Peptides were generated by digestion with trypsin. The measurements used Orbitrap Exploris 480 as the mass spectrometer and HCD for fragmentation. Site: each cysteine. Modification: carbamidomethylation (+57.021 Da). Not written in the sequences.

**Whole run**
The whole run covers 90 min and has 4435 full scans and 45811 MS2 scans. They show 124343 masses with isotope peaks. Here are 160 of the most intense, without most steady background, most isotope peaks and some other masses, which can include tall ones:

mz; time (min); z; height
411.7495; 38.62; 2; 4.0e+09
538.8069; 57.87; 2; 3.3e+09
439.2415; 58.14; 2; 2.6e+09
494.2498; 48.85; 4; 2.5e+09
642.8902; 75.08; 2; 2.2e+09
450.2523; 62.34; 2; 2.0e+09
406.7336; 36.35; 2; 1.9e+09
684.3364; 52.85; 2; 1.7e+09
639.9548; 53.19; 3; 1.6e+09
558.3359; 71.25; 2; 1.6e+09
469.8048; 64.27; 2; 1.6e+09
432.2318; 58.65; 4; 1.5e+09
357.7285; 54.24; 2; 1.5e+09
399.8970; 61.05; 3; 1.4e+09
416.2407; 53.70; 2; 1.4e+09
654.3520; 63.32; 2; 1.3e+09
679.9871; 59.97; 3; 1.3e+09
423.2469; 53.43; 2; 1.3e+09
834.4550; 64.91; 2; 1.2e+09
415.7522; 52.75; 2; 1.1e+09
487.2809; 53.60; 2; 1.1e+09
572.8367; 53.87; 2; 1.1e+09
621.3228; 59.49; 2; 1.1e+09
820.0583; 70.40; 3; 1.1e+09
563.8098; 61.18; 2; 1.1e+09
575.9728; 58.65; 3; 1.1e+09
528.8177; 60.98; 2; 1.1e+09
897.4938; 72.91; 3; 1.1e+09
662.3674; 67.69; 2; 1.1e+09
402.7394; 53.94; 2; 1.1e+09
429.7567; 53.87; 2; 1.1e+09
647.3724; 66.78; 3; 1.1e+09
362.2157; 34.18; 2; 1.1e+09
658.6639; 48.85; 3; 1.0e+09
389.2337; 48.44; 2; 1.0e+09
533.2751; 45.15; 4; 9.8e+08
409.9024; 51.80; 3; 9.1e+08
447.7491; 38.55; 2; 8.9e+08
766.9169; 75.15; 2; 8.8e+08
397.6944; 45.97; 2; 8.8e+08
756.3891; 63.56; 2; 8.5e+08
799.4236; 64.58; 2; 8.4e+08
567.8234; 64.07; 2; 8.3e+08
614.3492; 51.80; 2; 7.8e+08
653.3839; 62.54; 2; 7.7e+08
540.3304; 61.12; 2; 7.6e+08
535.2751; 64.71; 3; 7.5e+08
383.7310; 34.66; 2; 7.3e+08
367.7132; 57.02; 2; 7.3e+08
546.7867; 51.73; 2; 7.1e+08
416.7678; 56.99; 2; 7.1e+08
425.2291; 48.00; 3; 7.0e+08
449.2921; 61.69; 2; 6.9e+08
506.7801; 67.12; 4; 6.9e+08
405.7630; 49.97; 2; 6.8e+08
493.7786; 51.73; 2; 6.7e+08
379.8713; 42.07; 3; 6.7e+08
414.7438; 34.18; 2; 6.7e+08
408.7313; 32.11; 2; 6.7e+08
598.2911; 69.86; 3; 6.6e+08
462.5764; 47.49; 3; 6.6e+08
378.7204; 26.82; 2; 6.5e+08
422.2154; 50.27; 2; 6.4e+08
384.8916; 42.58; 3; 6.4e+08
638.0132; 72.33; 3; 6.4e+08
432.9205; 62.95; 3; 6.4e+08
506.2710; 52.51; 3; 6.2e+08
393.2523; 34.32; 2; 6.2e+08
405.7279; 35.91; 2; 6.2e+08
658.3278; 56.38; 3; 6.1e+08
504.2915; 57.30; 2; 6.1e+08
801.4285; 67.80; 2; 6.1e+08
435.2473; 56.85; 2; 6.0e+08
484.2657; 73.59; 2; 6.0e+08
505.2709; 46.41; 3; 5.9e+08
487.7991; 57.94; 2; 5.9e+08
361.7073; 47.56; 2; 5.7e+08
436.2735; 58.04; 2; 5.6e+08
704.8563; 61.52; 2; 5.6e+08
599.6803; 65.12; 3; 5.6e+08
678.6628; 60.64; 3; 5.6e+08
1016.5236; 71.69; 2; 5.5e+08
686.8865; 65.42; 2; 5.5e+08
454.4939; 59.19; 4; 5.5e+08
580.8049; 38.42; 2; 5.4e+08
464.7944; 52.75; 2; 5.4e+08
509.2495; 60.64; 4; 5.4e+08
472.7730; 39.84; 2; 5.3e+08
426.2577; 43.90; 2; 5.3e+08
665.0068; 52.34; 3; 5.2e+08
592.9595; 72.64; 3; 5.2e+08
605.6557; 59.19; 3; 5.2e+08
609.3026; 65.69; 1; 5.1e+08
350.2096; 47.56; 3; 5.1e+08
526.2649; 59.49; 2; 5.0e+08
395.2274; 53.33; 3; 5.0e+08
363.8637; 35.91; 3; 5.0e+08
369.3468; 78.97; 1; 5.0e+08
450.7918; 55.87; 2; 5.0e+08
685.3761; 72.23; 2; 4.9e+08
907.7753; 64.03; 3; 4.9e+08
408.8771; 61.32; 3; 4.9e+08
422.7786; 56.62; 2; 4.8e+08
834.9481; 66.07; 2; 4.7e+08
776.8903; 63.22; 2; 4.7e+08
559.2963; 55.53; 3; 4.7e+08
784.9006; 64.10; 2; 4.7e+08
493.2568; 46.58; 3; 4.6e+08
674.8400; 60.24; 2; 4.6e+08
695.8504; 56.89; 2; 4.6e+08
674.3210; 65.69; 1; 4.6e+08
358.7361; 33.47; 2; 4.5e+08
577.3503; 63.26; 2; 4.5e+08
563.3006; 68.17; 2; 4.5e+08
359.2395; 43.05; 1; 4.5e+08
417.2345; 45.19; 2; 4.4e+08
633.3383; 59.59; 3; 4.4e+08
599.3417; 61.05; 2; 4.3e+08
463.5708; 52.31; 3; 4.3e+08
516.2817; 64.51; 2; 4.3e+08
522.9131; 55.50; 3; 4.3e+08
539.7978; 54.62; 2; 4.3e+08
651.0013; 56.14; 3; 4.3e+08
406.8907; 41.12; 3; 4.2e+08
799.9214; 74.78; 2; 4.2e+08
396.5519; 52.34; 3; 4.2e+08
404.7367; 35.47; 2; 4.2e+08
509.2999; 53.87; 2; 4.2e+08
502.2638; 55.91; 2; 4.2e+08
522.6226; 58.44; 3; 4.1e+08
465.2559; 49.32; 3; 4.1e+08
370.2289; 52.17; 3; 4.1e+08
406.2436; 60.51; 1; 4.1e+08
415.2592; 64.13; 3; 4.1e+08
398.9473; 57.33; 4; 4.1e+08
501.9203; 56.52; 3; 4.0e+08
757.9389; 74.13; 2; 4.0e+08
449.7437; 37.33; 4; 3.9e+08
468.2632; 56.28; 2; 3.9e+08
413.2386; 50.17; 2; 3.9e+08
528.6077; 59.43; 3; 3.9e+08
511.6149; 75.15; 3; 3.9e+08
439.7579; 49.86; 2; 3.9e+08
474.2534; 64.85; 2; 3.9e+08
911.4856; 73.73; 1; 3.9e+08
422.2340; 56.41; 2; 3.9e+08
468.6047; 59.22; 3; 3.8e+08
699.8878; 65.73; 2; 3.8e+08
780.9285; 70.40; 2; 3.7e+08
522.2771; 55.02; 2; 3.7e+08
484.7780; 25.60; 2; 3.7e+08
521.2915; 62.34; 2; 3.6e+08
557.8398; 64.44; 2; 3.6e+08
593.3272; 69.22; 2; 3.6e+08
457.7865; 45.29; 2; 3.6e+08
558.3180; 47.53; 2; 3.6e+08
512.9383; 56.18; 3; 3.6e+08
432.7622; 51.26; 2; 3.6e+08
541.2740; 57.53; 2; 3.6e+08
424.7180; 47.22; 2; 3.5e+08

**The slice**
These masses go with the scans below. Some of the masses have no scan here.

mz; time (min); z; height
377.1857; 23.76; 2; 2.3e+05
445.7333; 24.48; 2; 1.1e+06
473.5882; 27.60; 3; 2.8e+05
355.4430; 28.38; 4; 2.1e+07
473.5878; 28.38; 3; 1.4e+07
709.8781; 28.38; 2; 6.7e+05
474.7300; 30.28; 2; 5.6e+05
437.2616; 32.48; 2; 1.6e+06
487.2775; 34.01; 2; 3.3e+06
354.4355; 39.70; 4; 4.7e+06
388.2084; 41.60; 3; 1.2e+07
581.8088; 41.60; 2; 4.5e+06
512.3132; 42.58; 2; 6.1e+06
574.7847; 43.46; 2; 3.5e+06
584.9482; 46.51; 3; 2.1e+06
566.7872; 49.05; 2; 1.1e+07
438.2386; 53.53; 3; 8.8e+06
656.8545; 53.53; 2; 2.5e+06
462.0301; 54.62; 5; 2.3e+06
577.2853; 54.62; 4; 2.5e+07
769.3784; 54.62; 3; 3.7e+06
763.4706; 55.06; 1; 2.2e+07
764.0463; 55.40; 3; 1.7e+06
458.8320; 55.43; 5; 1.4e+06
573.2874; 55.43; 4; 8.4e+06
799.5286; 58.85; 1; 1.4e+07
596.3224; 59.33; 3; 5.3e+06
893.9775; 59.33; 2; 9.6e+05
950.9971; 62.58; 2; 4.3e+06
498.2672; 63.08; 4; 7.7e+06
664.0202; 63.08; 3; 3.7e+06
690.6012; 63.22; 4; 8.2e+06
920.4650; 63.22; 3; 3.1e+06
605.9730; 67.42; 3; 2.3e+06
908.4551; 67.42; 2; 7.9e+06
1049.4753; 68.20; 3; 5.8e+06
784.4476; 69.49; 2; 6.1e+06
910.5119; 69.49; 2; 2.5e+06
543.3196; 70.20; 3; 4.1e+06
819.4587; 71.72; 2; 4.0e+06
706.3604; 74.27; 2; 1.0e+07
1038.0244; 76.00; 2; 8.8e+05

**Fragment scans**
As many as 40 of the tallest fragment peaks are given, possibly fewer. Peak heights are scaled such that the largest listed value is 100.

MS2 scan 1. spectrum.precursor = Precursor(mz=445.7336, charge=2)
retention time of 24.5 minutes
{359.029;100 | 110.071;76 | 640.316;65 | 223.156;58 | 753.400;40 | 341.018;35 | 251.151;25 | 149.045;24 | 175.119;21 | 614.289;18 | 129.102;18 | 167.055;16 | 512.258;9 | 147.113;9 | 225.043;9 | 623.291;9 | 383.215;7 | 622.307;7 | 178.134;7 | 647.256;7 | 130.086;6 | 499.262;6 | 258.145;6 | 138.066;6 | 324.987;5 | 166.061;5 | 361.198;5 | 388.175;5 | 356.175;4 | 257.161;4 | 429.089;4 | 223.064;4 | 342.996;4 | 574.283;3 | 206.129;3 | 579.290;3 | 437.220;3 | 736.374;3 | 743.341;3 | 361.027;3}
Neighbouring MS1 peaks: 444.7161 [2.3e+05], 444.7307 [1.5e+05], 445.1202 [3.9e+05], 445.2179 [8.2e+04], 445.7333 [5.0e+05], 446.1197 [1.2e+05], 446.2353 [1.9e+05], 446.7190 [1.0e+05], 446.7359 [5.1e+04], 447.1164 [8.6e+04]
Labelled peaks: {"y1": 175.119, "y3": 383.215, "y4": 512.258, "y5": 640.316, "y6": 753.400, "b2": 251.151, "b5": 579.290, "y5-H2O": 622.307, "y5-NH3": 623.291, "y6-NH3": 736.374, "b3-H2O": 361.198, "a2": 223.156, "parent-NH3++": 437.220, "Imm-H": 110.071}
Matches:
* HIQEAHR - confident, 99%

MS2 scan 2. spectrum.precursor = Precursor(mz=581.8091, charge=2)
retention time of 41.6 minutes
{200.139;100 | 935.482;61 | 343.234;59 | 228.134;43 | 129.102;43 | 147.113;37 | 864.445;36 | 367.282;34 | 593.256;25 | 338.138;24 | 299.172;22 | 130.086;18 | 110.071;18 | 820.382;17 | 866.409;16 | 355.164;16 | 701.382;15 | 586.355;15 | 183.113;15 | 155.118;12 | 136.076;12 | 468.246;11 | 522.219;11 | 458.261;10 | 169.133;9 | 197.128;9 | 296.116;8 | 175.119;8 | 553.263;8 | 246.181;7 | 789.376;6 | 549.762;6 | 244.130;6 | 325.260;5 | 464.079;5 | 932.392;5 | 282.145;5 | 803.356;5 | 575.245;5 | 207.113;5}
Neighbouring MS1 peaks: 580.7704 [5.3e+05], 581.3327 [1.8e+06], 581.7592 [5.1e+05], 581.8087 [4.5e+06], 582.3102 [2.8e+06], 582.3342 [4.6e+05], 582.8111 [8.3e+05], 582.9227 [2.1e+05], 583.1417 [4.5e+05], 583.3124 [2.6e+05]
Labelled peaks: {"y1": 147.113, "y2": 246.181, "y3": 343.234, "y4": 458.261, "y5": 586.355, "y6": 701.382, "y7": 864.445, "y8": 935.482, "y8++": 468.246, "b2": 228.134, "b3": 299.172, "b7": 820.382, "y1-H2O": 129.102, "y1-NH3": 130.086, "b3-NH3": 282.145, "b7-NH3": 803.356, "a2": 200.139, "int. PV-CO": 169.133, "int. PV": 197.128, "int. DK": 244.130, "int. YDKD": 522.219, "Imm-Y": 136.076}
Matches:
* NLAYDKDPVK - confident, 99%

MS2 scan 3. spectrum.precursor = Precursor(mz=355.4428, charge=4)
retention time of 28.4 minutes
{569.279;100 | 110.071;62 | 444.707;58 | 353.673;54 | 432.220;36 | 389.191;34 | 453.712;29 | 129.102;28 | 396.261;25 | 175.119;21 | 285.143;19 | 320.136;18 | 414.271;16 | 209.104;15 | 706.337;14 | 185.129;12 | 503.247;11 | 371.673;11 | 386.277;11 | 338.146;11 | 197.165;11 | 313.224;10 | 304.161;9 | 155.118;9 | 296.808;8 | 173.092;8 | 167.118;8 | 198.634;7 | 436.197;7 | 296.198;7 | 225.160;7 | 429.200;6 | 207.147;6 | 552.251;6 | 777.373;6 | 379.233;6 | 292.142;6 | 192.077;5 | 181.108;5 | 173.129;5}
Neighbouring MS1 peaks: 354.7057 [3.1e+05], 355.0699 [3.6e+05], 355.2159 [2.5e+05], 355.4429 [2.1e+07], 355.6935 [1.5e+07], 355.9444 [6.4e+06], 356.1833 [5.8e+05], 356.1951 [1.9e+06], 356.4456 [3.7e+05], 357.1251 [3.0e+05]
Labelled peaks: {"y1": 175.119, "y2": 304.161, "y3": 432.220, "y4": 569.279, "y4++": 285.143, "y5": 706.337, "y5++": 353.673, "y6": 777.373, "y6++": 389.191, "y7++": 453.712, "y8++": 503.247, "b3": 313.224, "b4": 414.271, "y4-NH3": 552.251, "y7-H2O++": 444.707, "b2-NH3": 225.160, "b3-NH3": 296.198, "b4-H2O": 396.261, "b4-H2O++": 198.634, "a4": 386.277, "int. AT": 173.092, "int. AH-CO": 181.108, "int. IA": 185.129, "int. AH": 209.104, "int. EAH-H2O": 320.136, "int. EAH": 338.146, "Imm-H": 110.071}
Matches:
* KIATVEAHHQER - confident, 99%

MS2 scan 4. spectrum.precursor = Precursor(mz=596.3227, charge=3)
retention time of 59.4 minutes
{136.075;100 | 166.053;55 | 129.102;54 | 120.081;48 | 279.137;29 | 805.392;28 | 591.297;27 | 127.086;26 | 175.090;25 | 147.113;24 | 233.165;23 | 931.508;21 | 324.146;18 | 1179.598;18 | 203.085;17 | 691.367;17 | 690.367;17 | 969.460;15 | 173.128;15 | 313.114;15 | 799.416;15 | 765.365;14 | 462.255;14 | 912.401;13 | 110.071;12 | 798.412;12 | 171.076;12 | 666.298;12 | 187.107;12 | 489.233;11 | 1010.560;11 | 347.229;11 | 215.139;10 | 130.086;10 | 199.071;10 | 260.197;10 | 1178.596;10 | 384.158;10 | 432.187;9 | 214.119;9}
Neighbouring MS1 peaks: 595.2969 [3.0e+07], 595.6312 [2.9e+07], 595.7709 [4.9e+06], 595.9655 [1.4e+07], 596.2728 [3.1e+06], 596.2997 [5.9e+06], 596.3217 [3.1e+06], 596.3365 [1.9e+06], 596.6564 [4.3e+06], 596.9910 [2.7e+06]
Labelled peaks: {"y1": 147.113, "y2": 260.197, "y9": 1010.560, "b2": 203.085, "y1-H2O": 129.102, "y1-NH3": 130.086, "a2": 175.090, "Imm-H": 110.071, "Imm-Y": 136.075}
Matches:
* AMVNYVVTEHGIVNLK - fairly confident, 90%

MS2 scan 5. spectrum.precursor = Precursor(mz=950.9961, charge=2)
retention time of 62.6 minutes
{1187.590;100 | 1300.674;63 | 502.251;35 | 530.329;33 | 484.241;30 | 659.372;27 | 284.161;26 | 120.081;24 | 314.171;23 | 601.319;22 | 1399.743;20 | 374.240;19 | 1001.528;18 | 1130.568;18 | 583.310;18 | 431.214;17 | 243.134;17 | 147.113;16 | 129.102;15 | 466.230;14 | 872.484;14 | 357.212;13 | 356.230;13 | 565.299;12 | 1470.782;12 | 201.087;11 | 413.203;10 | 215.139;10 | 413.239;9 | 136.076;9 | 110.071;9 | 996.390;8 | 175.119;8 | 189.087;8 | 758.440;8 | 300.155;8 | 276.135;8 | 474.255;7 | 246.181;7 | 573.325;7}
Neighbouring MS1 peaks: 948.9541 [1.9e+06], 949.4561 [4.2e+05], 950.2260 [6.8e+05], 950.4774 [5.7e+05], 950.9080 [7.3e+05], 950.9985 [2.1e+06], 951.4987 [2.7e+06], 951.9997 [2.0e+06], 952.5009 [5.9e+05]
Labelled peaks: {"y1": 147.113, "y2": 246.181, "y3": 374.240, "y5": 530.329, "y6": 659.372, "y7": 758.440, "y8": 872.484, "y9": 1001.528, "y10": 1130.568, "y11": 1187.590, "y12": 1300.674, "y13": 1399.743, "y14": 1470.782, "b2": 189.087, "b4": 431.214, "b5": 502.251, "b6": 601.319, "y1-H2O": 129.102, "y3-H2O": 356.230, "y3-NH3": 357.212, "b3-H2O": 284.161, "b4-H2O": 413.203, "b5-H2O": 484.241, "b6-H2O": 583.310, "a5": 474.255, "a6": 573.325, "int. EA": 201.087, "int. TL": 215.139, "int. LE": 243.134, "int. EAV": 300.155, "int. LEA": 314.171, "int. LEAV": 413.239}
Matches:
* STLEAVLGEENVEGVQVK - confident, 99%

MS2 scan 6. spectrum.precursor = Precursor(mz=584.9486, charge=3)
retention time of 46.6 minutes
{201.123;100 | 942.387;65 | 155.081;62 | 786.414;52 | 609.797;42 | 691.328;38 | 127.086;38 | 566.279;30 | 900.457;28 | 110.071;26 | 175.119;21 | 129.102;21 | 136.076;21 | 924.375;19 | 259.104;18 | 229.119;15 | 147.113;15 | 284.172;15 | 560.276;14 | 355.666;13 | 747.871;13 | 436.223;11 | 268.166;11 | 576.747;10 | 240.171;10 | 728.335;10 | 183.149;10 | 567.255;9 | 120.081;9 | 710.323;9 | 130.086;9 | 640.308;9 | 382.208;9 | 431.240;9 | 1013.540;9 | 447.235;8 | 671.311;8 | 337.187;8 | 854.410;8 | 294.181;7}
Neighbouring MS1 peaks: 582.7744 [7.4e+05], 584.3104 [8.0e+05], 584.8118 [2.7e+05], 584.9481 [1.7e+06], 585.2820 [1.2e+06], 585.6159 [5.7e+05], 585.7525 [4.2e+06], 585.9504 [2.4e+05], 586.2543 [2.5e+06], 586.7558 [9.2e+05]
Labelled peaks: {"y1": 175.119, "y7++": 436.223, "y9++": 566.279, "y10++": 609.797, "y11++": 691.328, "y12++": 747.871, "b3": 259.104, "y7-NH3": 854.410, "Imm-Y": 136.076}
Matches:
* SGNLYSPYPEEANRR - fairly confident, 90%

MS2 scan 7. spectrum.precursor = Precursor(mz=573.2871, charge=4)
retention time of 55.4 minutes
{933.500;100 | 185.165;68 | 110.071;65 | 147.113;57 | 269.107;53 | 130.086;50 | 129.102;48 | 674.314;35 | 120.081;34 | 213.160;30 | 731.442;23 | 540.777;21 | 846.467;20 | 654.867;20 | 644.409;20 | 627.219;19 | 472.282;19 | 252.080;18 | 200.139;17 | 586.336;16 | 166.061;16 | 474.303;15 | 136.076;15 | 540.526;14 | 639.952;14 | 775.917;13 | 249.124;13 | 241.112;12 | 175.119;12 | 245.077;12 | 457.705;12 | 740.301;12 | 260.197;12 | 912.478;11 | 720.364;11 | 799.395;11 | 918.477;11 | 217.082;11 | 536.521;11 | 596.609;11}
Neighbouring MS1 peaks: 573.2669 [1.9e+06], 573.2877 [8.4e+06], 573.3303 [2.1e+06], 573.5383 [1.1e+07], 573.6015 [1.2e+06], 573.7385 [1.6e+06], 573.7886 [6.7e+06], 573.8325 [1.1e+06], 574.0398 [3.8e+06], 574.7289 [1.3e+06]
Labelled peaks: {"y1": 147.113, "y2": 260.197, "y8++": 472.282, "y10++": 586.336, "y11++": 654.867, "y13++": 775.917, "y18+++": 720.364, "y18++++": 540.526, "b2": 269.107, "b5": 627.219, "b6": 740.301, "b16+++": 639.952, "y1-H2O": 129.102, "y1-NH3": 130.086, "a2": 241.112, "Imm-H": 110.071, "y18++++ iso1": 540.777}
Matches:
* MHDENLNQHIDGLRDELIK - confident, 99%

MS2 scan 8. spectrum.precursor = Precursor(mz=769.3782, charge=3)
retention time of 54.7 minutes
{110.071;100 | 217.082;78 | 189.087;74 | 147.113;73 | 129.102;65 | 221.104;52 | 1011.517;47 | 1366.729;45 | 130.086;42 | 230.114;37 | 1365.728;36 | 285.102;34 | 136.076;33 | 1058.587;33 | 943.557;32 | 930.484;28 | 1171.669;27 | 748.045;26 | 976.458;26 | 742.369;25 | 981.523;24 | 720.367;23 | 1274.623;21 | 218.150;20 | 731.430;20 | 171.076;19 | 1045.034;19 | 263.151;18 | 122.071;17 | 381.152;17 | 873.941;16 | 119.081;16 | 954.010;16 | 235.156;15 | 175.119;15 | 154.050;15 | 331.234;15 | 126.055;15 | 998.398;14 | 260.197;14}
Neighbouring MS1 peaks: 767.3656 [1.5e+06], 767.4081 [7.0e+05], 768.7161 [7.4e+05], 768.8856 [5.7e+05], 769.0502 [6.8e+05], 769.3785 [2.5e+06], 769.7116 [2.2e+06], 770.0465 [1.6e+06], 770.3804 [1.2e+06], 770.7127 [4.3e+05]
Relative to scan 7, the neutral mass is about 15.99 Da heavier. Recurring here: scan 7's y1, y2 and y18+++. Shifted by that mass: scan 7's b2 to 285.102.
Labelled peaks: {"y1": 147.113, "y2": 260.197, "y8": 943.557, "y9": 1058.587, "y10": 1171.669, "y16++": 954.010, "y17++": 1011.517, "y18+++": 720.367, "b2": 285.102, "b8": 998.398, "y1-H2O": 129.102, "y1-NH3": 130.086, "b2-CH4SO": 221.104, "parent-CH4SO+++": 748.045, "Imm-H": 110.071}
Matches:
* M(+15.99)HDENLNQHIDGLRDELIK - fairly confident, 90%

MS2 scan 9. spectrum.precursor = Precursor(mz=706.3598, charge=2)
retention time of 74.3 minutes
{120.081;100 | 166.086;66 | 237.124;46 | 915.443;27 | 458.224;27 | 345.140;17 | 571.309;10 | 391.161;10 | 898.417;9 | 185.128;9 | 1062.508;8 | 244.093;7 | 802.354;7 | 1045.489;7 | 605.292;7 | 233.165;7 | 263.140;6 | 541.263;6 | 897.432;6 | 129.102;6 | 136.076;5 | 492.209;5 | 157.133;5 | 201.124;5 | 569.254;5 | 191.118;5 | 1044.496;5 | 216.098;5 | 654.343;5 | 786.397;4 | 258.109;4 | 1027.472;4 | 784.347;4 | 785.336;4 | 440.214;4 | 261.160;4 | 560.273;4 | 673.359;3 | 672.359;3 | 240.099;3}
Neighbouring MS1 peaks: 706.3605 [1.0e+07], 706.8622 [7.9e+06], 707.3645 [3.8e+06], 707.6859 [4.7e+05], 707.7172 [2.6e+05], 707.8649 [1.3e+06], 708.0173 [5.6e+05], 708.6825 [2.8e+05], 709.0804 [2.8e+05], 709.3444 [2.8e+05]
Labelled peaks: {"y1": 166.086, "y2": 237.124, "b2": 201.124, "b4": 458.224, "b5": 571.309, "b6": 672.359, "b7": 786.397, "b8": 915.443, "b9": 1062.508, "b4-H2O": 440.214, "b6-H2O": 654.343, "b8-H2O": 897.432, "b8-NH3": 898.417, "b9-H2O": 1044.496, "b9-NH3": 1045.489, "int. IA-CO": 157.133, "int. IA": 185.128, "int. TN": 216.098, "int. FI-CO": 233.165, "int. EQ-H2O": 240.099, "int. NE": 244.093, "int. EQ": 258.109, "int. FI": 261.160, "int. SEQ": 345.140, "int. NEF": 391.161, "int. TNEF": 492.209, "Imm-F": 120.081}
Matches:
* ISEQLTNEFIAF - confident, 99%

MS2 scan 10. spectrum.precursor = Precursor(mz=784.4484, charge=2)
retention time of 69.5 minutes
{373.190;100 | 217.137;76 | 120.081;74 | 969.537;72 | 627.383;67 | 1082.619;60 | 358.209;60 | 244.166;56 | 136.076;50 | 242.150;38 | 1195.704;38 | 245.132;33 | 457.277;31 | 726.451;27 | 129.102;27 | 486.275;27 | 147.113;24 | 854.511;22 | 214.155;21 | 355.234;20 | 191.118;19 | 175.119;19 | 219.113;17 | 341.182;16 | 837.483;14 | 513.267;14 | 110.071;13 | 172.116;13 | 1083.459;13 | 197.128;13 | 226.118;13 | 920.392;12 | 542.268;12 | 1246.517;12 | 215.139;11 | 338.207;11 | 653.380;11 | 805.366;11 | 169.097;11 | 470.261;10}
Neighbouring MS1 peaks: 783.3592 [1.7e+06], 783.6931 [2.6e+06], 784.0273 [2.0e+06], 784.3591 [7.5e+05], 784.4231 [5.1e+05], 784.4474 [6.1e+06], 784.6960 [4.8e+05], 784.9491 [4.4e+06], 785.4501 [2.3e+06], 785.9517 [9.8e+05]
Labelled peaks: {"y1": 147.113, "y2": 244.166, "y3": 358.209, "y4": 457.277, "y6": 627.383, "y7": 726.451, "y8": 854.511, "y9": 969.537, "y10": 1082.619, "y11": 1195.704, "b2": 245.132, "b3": 373.190, "b4": 486.275, "y1-H2O": 129.102, "y3-NH3": 341.182, "y8-NH3": 837.483, "y12-H2O++": 653.380, "a2": 217.137, "int. LQ-CO": 214.155, "int. LQ": 242.150, "int. LQL": 355.234, "int. QLLD": 470.261}
Matches:
* MLQLLDQVGIVNPK - confident, 99%

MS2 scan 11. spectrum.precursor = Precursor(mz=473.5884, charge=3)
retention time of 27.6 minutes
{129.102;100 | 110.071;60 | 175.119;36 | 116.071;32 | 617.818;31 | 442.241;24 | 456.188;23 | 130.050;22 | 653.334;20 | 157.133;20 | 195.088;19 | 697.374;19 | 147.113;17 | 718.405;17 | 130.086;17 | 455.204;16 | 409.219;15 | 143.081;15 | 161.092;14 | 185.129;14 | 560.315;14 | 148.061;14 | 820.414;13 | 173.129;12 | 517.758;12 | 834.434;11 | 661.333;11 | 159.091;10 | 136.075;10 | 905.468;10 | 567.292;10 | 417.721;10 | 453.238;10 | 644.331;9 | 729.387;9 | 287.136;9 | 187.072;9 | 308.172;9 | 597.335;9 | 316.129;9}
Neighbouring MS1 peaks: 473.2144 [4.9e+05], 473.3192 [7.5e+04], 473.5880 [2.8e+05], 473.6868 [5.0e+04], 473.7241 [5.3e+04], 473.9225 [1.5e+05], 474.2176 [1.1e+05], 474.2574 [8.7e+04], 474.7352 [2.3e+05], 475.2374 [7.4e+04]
Labelled peaks: none
Matches: unassigned

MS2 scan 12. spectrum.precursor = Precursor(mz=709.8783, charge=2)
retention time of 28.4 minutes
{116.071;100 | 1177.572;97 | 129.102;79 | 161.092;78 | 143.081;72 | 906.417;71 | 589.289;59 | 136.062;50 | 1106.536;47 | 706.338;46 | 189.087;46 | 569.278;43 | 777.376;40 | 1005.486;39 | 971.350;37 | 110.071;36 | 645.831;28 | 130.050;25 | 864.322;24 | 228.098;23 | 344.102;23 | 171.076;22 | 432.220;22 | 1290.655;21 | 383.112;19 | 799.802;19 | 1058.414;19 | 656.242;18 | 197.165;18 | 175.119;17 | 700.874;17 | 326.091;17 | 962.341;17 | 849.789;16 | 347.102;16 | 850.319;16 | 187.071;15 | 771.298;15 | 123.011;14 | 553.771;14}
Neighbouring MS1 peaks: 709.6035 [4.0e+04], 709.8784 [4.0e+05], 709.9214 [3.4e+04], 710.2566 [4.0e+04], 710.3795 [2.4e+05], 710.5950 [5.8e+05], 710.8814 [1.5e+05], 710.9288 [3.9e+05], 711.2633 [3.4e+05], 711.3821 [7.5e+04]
Same neutral mass as scan 3, in a different charge state and at about the same time. The peaks in common include that scan's y1, y3, y4, y5 and y6.
Labelled peaks: {"y1": 175.119, "y3": 432.220, "y4": 569.278, "y5": 706.338, "y6": 777.376, "y7": 906.417, "y8": 1005.486, "y9": 1106.536, "y9++": 553.771, "y10": 1177.572, "y10++": 589.289, "y11": 1290.655, "y11++": 645.831, "parent-H2O++": 700.874, "Imm-H": 110.071}
Matches:
* KIATVEAHHQER - confident, 99%

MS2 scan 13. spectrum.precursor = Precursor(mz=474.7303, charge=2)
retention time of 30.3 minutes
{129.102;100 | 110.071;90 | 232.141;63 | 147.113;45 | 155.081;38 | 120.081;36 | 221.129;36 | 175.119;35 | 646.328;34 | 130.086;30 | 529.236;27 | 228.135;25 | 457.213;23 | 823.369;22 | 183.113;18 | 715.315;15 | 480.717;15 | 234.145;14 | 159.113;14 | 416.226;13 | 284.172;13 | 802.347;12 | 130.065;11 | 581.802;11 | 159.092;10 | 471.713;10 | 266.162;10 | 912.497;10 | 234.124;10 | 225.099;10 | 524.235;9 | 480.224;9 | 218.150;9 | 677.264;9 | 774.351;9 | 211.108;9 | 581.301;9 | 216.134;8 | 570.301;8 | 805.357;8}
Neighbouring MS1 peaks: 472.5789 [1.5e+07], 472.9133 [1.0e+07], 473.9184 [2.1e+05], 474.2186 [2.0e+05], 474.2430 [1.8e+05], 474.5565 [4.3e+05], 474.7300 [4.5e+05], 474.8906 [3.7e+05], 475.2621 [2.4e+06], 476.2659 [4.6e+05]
Labelled peaks: {"y1": 147.113, "y2": 234.145, "b4": 529.236, "b5": 715.315, "b6": 802.347, "y1-H2O": 129.102, "y1-NH3": 130.086, "y2-H2O": 216.134, "a6": 774.351, "Imm-W": 159.092}
Matches:
* NREEWSK - fairly confident, 90%

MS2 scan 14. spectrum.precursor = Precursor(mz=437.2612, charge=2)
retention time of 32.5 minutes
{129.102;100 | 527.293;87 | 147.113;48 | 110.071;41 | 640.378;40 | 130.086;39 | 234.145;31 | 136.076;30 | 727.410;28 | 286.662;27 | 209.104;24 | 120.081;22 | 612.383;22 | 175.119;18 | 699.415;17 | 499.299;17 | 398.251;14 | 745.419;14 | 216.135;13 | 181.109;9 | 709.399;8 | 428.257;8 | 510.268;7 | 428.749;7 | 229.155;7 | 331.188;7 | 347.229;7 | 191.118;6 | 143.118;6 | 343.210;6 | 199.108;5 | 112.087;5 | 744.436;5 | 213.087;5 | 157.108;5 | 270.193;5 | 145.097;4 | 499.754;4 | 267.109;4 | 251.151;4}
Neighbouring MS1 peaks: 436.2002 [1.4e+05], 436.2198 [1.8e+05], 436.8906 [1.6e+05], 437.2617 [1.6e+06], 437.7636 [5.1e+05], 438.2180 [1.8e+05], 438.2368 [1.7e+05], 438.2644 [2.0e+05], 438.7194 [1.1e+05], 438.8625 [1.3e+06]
Labelled peaks: {"y1": 147.113, "y2": 234.145, "y3": 347.229, "b2": 270.193, "b3": 398.251, "b4": 527.293, "b5": 640.378, "b6": 727.410, "y1-H2O": 129.102, "y1-NH3": 130.086, "y2-H2O": 216.135, "b4-NH3": 510.268, "b6-H2O": 709.399, "a4": 499.299, "a5": 612.383, "a6": 699.415, "parent-H2O++": 428.257, "parent-NH3++": 428.749, "Imm-R-NH3": 112.087}
Matches:
* RIQELSK - confident, 99%

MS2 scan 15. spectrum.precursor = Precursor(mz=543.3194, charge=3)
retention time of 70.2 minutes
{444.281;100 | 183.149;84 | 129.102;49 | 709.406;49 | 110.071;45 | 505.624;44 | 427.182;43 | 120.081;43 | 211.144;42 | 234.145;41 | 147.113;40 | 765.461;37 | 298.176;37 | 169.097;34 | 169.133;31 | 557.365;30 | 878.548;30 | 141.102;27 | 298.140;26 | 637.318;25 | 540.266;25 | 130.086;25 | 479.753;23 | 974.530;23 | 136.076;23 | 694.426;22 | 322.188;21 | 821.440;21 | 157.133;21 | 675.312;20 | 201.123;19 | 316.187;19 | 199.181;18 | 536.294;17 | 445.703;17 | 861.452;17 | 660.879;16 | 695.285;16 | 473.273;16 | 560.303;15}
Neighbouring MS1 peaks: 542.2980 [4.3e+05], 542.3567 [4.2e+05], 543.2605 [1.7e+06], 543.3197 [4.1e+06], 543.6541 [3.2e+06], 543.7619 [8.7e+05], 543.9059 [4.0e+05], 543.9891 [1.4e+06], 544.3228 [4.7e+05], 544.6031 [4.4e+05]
Labelled peaks: {"y1": 147.113, "y2": 234.145, "y4": 444.281, "y5": 557.365, "y6": 694.426, "y7": 765.461, "y8": 878.548, "y12++": 660.879, "y13++": 709.406, "y13+++": 473.273, "y14+++": 505.624, "b2": 211.144, "b6": 637.318, "b10++": 536.294, "y1-H2O": 129.102, "y1-NH3": 130.086, "a2": 183.149, "int. PA-CO": 141.102, "int. PA": 169.097, "int. LS": 201.123, "int. PAE": 298.140, "int. PLS": 298.176, "int. IAH": 322.188, "int. PAEE": 427.182, "int. PAEEI": 540.266, "Imm-H": 110.071}
Matches:
* LPPAEEIIAHLPLSK - confident, 99%

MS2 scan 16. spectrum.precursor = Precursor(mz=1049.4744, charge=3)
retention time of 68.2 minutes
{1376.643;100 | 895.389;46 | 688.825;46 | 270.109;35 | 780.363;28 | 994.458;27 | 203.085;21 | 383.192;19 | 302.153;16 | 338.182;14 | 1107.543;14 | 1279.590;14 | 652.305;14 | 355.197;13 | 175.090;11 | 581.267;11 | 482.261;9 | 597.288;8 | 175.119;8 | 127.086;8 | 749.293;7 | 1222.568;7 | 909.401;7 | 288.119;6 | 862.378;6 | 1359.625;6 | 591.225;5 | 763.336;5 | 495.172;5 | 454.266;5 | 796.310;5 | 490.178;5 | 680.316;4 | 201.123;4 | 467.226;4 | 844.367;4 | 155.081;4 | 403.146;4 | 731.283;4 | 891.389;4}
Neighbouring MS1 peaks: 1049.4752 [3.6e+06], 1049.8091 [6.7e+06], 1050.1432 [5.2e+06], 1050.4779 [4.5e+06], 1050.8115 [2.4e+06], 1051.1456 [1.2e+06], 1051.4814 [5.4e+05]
Labelled peaks: {"y1": 175.119, "y2": 338.182, "y3": 467.226, "y4": 581.267, "y5": 652.305, "y6": 780.363, "y7": 895.389, "y8": 994.458, "y9": 1107.543, "y10": 1222.568, "y11": 1279.590, "y12": 1376.643, "y12++": 688.825, "b2": 203.085, "b3": 302.153, "b7": 796.310, "b8": 909.401, "y6-NH3": 763.336, "y12-NH3": 1359.625, "y12-NH3++": 680.316, "b8-H2O": 891.389, "a2": 175.090, "int. PG-CO": 127.086, "int. PG": 155.081, "int. PGD": 270.109, "int. DTA": 288.119, "int. DIPG": 383.192, "int. DTAD": 403.146, "int. PGDLV": 482.261, "int. YTDD": 495.172, "int. PGDLVD": 597.288}
Matches:
* AMVYTDDLGTTSDTADIPGDLVDQANEYR - confident, 99%

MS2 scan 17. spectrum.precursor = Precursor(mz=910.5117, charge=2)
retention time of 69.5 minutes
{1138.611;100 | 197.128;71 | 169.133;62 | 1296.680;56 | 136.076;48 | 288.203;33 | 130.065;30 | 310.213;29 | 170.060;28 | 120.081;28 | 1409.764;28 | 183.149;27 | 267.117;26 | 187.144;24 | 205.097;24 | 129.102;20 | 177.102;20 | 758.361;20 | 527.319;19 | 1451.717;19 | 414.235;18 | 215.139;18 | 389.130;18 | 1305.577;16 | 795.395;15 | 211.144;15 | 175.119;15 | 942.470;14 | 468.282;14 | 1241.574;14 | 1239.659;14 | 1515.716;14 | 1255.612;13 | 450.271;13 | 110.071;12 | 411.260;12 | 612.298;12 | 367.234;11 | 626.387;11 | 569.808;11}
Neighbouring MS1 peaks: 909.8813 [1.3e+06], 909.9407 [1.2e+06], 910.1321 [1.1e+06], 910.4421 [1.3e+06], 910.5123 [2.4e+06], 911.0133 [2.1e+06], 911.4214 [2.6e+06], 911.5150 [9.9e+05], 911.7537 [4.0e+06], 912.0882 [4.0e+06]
Labelled peaks: none
Matches: no reliable match

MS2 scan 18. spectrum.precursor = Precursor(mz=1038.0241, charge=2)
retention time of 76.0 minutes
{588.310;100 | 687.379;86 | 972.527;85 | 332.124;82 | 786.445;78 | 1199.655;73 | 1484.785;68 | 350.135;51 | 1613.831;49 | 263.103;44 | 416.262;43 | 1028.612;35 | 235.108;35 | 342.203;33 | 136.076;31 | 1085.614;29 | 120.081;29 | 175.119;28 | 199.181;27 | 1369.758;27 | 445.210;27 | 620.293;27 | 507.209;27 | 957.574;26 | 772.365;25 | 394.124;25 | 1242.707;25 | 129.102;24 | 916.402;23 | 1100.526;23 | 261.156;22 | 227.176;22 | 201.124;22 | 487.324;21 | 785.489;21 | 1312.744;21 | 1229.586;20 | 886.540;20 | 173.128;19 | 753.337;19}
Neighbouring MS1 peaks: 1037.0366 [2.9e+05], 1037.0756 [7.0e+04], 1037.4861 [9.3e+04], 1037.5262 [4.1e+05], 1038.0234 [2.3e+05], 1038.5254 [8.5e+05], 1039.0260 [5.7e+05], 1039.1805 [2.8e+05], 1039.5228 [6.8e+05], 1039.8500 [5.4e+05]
Labelled peaks: {"y1": 175.119, "y3": 416.262, "y5": 588.310, "y6": 687.379, "y7": 786.445, "y8": 972.527, "y9": 1085.614, "y10": 1199.655, "y11": 1312.744, "y12": 1369.758, "b2": 263.103, "b3": 350.135, "b3-H2O": 332.124, "b4-H2O": 445.210, "a2": 235.108, "int. SI-CO": 173.128, "int. SI": 201.124, "Imm-F": 120.081}
Matches:
* DFSIENGINLWVVGDQIR - fairly confident, 90%

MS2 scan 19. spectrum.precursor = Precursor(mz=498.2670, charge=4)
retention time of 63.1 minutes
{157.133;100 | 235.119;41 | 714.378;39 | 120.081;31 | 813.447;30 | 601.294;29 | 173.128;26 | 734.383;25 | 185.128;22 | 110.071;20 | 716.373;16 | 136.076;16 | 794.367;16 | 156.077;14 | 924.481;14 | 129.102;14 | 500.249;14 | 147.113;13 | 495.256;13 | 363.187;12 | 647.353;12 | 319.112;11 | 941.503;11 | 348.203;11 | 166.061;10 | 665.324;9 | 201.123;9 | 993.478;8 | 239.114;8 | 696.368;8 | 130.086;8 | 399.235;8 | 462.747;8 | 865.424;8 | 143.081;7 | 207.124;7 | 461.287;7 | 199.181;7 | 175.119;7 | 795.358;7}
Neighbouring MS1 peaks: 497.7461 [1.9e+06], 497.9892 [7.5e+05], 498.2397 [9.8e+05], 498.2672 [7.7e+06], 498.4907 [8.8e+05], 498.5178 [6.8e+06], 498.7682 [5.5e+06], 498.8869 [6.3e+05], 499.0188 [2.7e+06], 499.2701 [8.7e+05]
Labelled peaks: {"y1": 147.113, "y3": 363.187, "y4": 500.249, "y5": 601.294, "y6": 714.378, "y7": 813.447, "y8": 941.503, "b2": 185.128, "y1-H2O": 129.102, "y1-NH3": 130.086, "y6-H2O": 696.368, "y8-NH3": 924.481, "y8-NH3++": 462.747, "a2": 157.133, "int. PH-CO": 207.124, "int. PH": 235.119, "int. TH": 239.114, "int. LPH": 348.203, "int. LPHL": 461.287, "int. PHLLGE": 647.353, "Imm-H": 110.071}
Matches:
* ALPHLLGESMQVLTHTDK - fairly confident, 90%

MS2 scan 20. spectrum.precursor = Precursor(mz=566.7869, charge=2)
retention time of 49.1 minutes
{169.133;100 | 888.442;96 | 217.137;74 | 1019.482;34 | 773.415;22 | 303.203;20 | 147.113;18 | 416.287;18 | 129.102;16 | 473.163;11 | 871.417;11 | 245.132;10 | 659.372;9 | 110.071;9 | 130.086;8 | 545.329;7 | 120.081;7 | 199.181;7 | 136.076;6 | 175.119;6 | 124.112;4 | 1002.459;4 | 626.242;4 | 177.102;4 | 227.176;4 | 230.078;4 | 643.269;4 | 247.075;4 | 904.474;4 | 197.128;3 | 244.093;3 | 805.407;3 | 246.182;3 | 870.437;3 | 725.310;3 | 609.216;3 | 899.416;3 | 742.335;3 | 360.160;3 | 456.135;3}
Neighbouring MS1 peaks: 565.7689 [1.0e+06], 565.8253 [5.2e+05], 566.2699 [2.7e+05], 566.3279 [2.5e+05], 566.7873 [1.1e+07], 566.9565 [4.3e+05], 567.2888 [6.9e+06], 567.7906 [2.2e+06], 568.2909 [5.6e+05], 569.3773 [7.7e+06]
Labelled peaks: {"y1": 147.113, "y2": 246.182, "y3": 303.203, "y4": 416.287, "y5": 545.329, "y6": 659.372, "y7": 773.415, "y8": 888.442, "y9": 1019.482, "b2": 245.132, "b3": 360.160, "y1-H2O": 129.102, "y1-NH3": 130.086, "y8-H2O": 870.437, "y8-NH3": 871.417, "y9-NH3": 1002.459, "a2": 217.137, "int. DN": 230.078, "int. NE": 244.093, "int. MD": 247.075, "int. DNNE": 473.163}
Matches:
* LMDNNELGVK - confident, 99%

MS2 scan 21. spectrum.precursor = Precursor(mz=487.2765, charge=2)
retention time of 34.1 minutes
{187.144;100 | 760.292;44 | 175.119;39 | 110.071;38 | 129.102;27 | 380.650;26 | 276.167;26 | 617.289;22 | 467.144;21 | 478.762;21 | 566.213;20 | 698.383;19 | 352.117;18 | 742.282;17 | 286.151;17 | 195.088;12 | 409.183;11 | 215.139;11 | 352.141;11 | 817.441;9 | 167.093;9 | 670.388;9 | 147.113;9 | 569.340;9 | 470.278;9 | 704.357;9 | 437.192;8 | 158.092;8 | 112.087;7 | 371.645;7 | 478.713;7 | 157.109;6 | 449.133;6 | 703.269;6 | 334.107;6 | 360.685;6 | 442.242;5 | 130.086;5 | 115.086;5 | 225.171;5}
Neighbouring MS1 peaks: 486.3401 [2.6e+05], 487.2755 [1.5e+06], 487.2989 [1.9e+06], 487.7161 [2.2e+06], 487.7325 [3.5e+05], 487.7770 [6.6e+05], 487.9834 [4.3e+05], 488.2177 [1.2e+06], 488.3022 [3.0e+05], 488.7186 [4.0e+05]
Labelled peaks: {"y1": 175.119, "y2": 276.167, "y6": 704.357, "y7": 817.441, "b5": 569.340, "b6": 698.383, "y1-H2O": 157.109, "y1-NH3": 158.092, "a6": 670.388, "parent-NH3++": 478.762, "Imm-R-NH3": 112.087}
Matches:
* RIIGEETR - confident, 99%

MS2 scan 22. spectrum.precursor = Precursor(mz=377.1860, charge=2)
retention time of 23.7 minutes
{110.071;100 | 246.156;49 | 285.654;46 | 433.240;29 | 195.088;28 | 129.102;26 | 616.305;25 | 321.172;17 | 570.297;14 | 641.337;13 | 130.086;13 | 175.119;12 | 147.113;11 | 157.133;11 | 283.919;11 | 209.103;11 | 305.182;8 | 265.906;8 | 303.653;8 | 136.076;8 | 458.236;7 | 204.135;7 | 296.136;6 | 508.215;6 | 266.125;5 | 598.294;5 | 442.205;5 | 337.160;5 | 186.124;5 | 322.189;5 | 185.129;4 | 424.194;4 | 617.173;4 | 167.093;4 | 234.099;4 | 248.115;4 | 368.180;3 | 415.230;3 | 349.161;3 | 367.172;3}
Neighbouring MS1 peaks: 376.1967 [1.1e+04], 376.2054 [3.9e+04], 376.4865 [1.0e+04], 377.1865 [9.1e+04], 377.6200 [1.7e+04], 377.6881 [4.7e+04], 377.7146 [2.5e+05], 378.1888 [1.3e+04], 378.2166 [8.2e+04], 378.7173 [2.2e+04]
Labelled peaks: {"y1": 175.119, "y2": 246.156, "y4": 458.236, "y6": 616.305, "b2": 195.088, "b3": 296.136, "b5": 508.215, "y6-H2O": 598.294, "a2": 167.093, "parent-H2O++": 368.180, "Imm-H": 110.071}
Matches:
* HGTPDAR - confident, 98%

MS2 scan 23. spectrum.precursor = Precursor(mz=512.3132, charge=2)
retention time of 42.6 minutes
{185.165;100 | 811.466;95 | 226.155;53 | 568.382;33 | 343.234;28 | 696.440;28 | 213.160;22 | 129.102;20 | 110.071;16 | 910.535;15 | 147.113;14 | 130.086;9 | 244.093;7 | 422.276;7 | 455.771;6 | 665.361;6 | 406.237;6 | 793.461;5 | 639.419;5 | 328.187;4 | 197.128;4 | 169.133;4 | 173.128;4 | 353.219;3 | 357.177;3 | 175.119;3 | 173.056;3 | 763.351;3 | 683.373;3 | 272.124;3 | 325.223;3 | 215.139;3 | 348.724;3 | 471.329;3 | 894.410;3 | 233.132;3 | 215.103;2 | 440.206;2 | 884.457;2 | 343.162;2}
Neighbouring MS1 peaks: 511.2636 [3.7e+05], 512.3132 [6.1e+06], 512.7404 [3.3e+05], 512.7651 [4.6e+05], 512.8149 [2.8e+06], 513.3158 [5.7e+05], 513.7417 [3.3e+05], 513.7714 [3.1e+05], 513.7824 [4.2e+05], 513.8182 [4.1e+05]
Labelled peaks: {"y1": 147.113, "y3": 343.234, "y4": 471.329, "y5": 568.382, "y6": 639.419, "y7": 696.440, "y7++": 348.724, "y8": 811.466, "y8++": 406.237, "y9": 910.535, "y9++": 455.771, "b2": 213.160, "b3": 328.187, "y1-H2O": 129.102, "y1-NH3": 130.086, "y3-H2O": 325.223, "y8-H2O": 793.461, "a2": 185.165, "int. PV-CO": 169.133, "int. DG": 173.056, "int. PV": 197.128, "int. VD": 215.103, "int. PK": 226.155, "int. DGA": 244.093, "int. VDG": 272.124, "int. VDGA": 343.162, "int. PKPV": 422.276}
Matches:
* LVDGAPKPVK - confident, 99%

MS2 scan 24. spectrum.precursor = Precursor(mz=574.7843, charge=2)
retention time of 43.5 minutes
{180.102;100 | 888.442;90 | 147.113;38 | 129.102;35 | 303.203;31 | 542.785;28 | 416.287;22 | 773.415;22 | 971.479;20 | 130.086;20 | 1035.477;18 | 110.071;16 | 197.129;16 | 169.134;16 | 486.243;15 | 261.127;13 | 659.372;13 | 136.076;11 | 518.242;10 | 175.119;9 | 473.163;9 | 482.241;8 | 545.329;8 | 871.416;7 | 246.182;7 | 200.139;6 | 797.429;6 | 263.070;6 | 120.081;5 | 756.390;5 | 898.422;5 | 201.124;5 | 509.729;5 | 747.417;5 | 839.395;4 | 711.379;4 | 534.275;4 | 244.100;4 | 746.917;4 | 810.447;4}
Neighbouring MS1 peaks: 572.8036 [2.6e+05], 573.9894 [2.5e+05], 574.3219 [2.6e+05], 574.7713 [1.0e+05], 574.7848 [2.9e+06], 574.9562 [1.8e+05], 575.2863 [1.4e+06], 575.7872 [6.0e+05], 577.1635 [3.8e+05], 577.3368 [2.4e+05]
Against scan 20, the neutral mass is about 15.99 Da heavier. Shared peaks include scan 20's y1, y2, y3, y4, y5, y6, y7 and y8. Shifted by that mass: that scan's b2 to 261.127, y9 to 1035.477.
Labelled peaks: {"y1": 147.113, "y2": 246.182, "y3": 303.203, "y4": 416.287, "y5": 545.329, "y6": 659.372, "y7": 773.415, "y8": 888.442, "y9": 1035.477, "y9++": 518.242, "b2": 261.127, "y1-H2O": 129.102, "y1-NH3": 130.086, "y7-NH3": 756.390, "y8-NH3": 871.416, "y9-CH4SO": 971.479, "y9-CH4SO++": 486.243, "y9-NH3++": 509.729, "b2-CH4SO": 197.129, "b8-CH4SO": 839.395, "parent-CH4SO++": 542.785, "int. M(+15.99)D": 263.070, "int. DNNE": 473.163}
Matches:
* LM(+15.99)DNNELGVK - confident, 99%

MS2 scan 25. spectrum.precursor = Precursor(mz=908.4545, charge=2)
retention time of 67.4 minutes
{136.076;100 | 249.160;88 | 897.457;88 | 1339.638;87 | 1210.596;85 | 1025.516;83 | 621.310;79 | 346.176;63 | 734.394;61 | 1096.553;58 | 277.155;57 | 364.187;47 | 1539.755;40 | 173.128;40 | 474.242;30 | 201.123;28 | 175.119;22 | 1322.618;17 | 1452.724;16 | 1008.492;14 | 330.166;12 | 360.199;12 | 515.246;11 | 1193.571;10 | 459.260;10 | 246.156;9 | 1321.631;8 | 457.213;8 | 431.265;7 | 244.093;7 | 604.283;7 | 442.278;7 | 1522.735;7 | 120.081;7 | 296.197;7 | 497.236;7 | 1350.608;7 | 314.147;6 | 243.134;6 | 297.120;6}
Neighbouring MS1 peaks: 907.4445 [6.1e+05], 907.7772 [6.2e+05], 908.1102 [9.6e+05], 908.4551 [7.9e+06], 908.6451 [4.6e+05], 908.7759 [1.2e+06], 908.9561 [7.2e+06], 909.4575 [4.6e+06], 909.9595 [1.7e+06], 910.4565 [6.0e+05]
Labelled peaks: {"y1": 175.119, "y2": 246.156, "y3": 360.199, "y4": 474.242, "y5": 621.310, "y6": 734.394, "y7": 897.457, "y8": 1025.516, "y9": 1096.553, "y10": 1210.596, "y11": 1339.638, "y12": 1452.724, "y13": 1539.755, "b2": 277.155, "b3": 364.187, "y4-NH3": 457.213, "y5-NH3": 604.283, "y8-NH3": 1008.492, "y10-NH3": 1193.571, "y11-H2O": 1321.631, "y11-NH3": 1322.618, "y13-NH3": 1522.735, "b3-H2O": 346.176, "b4-H2O": 459.260, "a2": 249.160, "int. LS-CO": 173.128, "int. LS": 201.123, "int. IE": 243.134, "int. EN": 244.093, "int. NAQ": 314.147, "int. SIE": 330.166, "Imm-F": 120.081, "Imm-Y": 136.076}
Matches:
* YLSIENAQYIFNNAR - confident, 99%

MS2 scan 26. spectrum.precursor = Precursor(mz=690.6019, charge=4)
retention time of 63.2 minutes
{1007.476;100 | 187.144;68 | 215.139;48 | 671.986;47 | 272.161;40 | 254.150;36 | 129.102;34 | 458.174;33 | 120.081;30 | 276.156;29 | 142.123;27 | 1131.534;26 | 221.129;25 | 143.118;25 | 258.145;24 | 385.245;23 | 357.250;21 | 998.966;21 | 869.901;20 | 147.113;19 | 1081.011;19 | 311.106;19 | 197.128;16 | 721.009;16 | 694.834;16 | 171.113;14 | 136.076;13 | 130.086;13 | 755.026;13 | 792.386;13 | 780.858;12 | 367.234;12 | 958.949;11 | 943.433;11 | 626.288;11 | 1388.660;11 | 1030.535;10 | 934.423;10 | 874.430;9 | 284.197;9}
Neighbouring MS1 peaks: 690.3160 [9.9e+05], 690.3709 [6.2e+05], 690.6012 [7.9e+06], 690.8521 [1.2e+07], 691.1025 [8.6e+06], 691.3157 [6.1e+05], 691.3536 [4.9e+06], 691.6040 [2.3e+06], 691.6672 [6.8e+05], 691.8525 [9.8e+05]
Labelled peaks: {"y1": 147.113, "y2": 276.156, "y7": 874.430, "y8": 1030.535, "y11": 1388.660, "y11++": 694.834, "y13++": 780.858, "y16++": 958.949, "y17++": 1007.476, "y17+++": 671.986, "y18++": 1081.011, "y18+++": 721.009, "y19++": 1131.534, "y20+++": 792.386, "b2": 215.139, "b3": 272.161, "b4": 385.245, "y1-H2O": 129.102, "y1-NH3": 130.086, "y2-H2O": 258.145, "y17-NH3++": 998.966, "b2-H2O": 197.128, "b3-H2O": 254.150, "b4-H2O": 367.234, "a2": 187.144, "a4": 357.250, "int. GL-CO": 143.118, "int. GL": 171.113, "int. GLI": 284.197, "int. PNNKGD": 626.288, "Imm-F": 120.081}
Matches:
* ITGLITFPNNKGDGWDRPILCDEK - confident, 99%

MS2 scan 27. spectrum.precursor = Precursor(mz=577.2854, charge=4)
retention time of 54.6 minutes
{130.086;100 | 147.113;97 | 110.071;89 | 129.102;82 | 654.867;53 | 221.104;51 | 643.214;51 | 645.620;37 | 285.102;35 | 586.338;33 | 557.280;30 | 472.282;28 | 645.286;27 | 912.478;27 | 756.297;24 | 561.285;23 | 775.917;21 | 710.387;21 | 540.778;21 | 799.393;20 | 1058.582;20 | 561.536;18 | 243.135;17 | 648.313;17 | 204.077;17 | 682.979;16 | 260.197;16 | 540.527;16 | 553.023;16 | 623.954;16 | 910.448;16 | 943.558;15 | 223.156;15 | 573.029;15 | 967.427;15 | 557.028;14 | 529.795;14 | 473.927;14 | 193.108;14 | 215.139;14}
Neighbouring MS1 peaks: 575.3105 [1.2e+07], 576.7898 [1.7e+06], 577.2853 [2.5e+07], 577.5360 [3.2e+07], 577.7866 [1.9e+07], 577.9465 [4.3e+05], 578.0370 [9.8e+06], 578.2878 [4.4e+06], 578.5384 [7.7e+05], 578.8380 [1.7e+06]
The same neutral mass as scan 8, at another charge and at about the same time. Shared peaks include that scan's b2, y1, y2, y8 and y9.
Labelled peaks: {"y1": 147.113, "y2": 260.197, "y8": 943.558, "y8++": 472.282, "y9": 1058.582, "y9++": 529.795, "y10++": 586.338, "y11++": 654.867, "y13++": 775.917, "y18++++": 540.527, "b2": 285.102, "b5": 643.214, "b6": 756.297, "b16++": 967.427, "b16+++": 645.286, "b17+++": 682.979, "y1-H2O": 129.102, "y1-NH3": 130.086, "y12-NH3++": 710.387, "b2-CH4SO": 221.104, "parent-CH4SO++++": 561.285, "parent-NH3++++": 573.029, "int. EL-CO": 215.139, "int. EL": 243.135, "Imm-H": 110.071, "y18++++ iso1": 540.778, "parent-CH4SO++++ iso1": 561.536, "b16+++ iso1": 645.620}
Matches:
* M(+15.99)HDENLNQHIDGLRDELIK - confident, 99%

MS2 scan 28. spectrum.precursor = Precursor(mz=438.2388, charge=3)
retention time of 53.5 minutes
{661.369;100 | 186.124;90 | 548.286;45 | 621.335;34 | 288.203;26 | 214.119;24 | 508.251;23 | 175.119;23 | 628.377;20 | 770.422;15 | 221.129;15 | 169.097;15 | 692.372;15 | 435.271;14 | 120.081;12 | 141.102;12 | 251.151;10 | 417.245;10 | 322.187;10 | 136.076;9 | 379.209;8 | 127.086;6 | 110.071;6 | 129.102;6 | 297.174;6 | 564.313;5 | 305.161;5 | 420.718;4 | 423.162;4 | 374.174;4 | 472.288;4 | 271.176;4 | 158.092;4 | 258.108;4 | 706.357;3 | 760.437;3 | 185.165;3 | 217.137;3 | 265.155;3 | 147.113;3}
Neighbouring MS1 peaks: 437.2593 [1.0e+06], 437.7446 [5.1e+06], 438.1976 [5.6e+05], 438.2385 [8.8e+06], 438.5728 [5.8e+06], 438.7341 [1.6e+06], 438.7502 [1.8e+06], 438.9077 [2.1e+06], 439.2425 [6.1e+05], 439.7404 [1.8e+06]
Labelled peaks: {"y1": 175.119, "y2": 322.187, "y3": 435.271, "y4": 564.313, "b2": 251.151, "b3": 379.209, "b4": 508.251, "b5": 621.335, "b6": 692.372, "y1-NH3": 158.092, "y2-NH3": 305.161, "int. AGE": 258.108, "Imm-H": 110.071, "Imm-F": 120.081}
Matches:
* IHQEIAGEIFR - confident, 99%

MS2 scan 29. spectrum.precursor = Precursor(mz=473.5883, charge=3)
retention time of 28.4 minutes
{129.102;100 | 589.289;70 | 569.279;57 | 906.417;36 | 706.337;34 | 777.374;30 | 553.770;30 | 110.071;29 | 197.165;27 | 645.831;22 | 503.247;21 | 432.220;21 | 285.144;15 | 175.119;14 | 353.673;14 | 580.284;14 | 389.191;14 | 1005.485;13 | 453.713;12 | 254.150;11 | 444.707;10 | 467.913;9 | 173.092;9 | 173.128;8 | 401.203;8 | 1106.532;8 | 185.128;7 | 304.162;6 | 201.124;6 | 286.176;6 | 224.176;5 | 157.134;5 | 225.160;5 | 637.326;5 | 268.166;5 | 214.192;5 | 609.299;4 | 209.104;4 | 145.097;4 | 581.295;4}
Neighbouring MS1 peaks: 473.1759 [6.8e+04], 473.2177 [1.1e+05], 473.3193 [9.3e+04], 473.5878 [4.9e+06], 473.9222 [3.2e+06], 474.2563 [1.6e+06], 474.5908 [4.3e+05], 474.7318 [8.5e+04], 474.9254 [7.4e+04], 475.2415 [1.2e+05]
The same neutral mass as scan 3, in a different charge state and at about the same time. The peaks in common include scan 3's y4, y4++, y5, y5++, y6, y6++, y7++ and y8++.
Labelled peaks: {"y1": 175.119, "y2": 304.162, "y3": 432.220, "y4": 569.279, "y4++": 285.144, "y5": 706.337, "y5++": 353.673, "y6": 777.374, "y6++": 389.191, "y7": 906.417, "y7++": 453.713, "y8": 1005.485, "y8++": 503.247, "y9": 1106.532, "y9++": 553.770, "y10++": 589.289, "y11++": 645.831, "y7-H2O++": 444.707, "y10-H2O++": 580.284, "b2-H2O": 224.176, "b2-NH3": 225.160, "a2": 214.192, "parent-NH3+++": 467.913, "int. AT-CO": 145.097, "int. IA-CO": 157.134, "int. AT": 173.092, "int. TV-CO": 173.128, "int. IA": 185.128, "int. TV": 201.124, "int. AH": 209.104, "int. IAT-H2O": 268.166, "int. IAT": 286.176, "int. ATVE": 401.203, "Imm-H": 110.071}
Matches:
* KIATVEAHHQER - confident, 99%

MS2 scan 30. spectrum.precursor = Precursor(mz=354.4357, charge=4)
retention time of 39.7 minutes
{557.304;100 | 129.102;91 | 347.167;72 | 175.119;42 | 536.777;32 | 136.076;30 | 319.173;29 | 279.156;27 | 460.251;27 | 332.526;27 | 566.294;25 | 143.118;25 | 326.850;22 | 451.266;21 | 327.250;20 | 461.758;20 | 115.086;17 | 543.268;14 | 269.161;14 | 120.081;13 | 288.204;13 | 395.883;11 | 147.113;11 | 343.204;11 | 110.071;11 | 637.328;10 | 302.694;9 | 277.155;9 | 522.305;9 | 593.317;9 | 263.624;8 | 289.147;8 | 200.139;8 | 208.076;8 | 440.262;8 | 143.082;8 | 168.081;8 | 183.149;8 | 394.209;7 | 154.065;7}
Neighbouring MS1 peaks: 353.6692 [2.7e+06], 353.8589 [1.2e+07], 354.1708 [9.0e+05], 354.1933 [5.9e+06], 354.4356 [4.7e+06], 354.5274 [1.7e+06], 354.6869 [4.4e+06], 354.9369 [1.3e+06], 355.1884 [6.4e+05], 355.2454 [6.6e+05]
Labelled peaks: none
Matches: unknown

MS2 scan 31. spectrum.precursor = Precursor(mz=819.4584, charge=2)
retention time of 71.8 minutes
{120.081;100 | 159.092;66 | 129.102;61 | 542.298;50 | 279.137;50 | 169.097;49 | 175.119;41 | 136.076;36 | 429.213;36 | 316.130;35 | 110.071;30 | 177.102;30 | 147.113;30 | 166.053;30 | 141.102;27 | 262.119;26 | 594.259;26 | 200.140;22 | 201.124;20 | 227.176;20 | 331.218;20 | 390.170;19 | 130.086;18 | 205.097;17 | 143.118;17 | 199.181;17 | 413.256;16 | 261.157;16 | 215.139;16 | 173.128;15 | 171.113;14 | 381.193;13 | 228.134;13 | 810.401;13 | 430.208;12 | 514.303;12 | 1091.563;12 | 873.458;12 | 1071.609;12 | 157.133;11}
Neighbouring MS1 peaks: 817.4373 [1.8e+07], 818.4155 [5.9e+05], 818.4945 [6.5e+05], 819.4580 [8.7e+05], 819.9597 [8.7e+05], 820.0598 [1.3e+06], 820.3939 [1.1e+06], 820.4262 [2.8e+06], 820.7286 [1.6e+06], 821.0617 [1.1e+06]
Labelled peaks: {"y1": 147.113, "y11": 1071.609, "b2": 169.097, "y1-H2O": 129.102, "y1-NH3": 130.086, "y2-H2O": 200.140, "y2-NH3": 201.124, "a2": 141.102}
Matches:
* PALGEVDEGIAAAILAK - tentative, 60%

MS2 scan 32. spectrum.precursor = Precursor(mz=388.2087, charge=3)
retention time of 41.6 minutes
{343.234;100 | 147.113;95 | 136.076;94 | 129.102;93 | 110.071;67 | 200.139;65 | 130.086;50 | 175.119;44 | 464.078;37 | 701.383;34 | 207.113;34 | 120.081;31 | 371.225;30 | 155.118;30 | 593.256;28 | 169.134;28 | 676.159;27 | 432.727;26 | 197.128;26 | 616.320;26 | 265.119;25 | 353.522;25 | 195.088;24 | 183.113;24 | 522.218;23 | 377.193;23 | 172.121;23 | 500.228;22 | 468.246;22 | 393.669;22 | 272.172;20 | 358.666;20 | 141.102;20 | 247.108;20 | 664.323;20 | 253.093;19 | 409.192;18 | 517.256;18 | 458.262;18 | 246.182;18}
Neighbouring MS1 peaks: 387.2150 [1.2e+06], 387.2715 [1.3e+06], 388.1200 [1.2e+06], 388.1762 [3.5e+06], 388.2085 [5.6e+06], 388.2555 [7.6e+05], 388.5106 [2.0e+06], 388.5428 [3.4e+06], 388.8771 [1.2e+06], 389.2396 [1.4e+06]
The same neutral mass as scan 2, in a different charge state and at about the same time. Recurring here: that scan's y1, y2, y3, y4, y6 and y8++.
Labelled peaks: {"y1": 147.113, "y2": 246.182, "y3": 343.234, "y3++": 172.121, "y4": 458.262, "y6": 701.383, "y7++": 432.727, "y8++": 468.246, "y1-H2O": 129.102, "y1-NH3": 130.086, "a2": 200.139, "int. YDKD": 522.218, "Imm-Y": 136.076}
Matches:
* NLAYDKDPVK - confident, 99%

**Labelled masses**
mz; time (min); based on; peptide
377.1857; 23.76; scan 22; HGTPDAR
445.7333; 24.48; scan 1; HIQEAHR
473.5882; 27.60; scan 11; unlabelled
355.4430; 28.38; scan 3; KIATVEAHHQER
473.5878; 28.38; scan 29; KIATVEAHHQER
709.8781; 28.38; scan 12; KIATVEAHHQER
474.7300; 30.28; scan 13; NREEWSK
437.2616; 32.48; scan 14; RIQELSK
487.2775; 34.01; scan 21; RIIGEETR
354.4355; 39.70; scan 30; unlabelled
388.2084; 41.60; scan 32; NLAYDKDPVK
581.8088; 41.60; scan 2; NLAYDKDPVK
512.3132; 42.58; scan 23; LVDGAPKPVK
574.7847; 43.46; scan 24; LM(+15.99)DNNELGVK
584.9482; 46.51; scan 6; SGNLYSPYPEEANRR
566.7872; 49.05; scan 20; LMDNNELGVK
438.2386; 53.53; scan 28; IHQEIAGEIFR
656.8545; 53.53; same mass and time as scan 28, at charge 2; IHQEIAGEIFR
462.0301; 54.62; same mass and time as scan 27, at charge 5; M(+15.99)HDENLNQHIDGLRDELIK
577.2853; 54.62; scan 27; M(+15.99)HDENLNQHIDGLRDELIK
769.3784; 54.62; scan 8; M(+15.99)HDENLNQHIDGLRDELIK
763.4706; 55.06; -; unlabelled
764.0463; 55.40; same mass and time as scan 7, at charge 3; MHDENLNQHIDGLRDELIK
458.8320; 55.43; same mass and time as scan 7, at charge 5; MHDENLNQHIDGLRDELIK
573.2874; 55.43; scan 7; MHDENLNQHIDGLRDELIK
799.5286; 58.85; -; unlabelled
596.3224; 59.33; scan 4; AMVNYVVTEHGIVNLK
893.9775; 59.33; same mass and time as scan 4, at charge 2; AMVNYVVTEHGIVNLK
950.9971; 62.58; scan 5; STLEAVLGEENVEGVQVK
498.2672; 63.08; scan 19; ALPHLLGESMQVLTHTDK
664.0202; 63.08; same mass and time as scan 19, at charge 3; ALPHLLGESMQVLTHTDK
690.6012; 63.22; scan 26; ITGLITFPNNKGDGWDRPILCDEK
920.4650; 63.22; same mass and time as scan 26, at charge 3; ITGLITFPNNKGDGWDRPILCDEK
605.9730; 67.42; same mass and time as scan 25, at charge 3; YLSIENAQYIFNNAR
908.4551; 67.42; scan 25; YLSIENAQYIFNNAR
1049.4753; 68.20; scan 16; AMVYTDDLGTTSDTADIPGDLVDQANEYR
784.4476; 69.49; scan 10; MLQLLDQVGIVNPK
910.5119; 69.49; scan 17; unlabelled
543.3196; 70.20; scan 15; LPPAEEIIAHLPLSK
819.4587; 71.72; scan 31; PALGEVDEGIAAAILAK (uncertain)
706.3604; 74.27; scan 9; ISEQLTNEFIAF
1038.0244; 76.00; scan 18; DFSIENGINLWVVGDQIR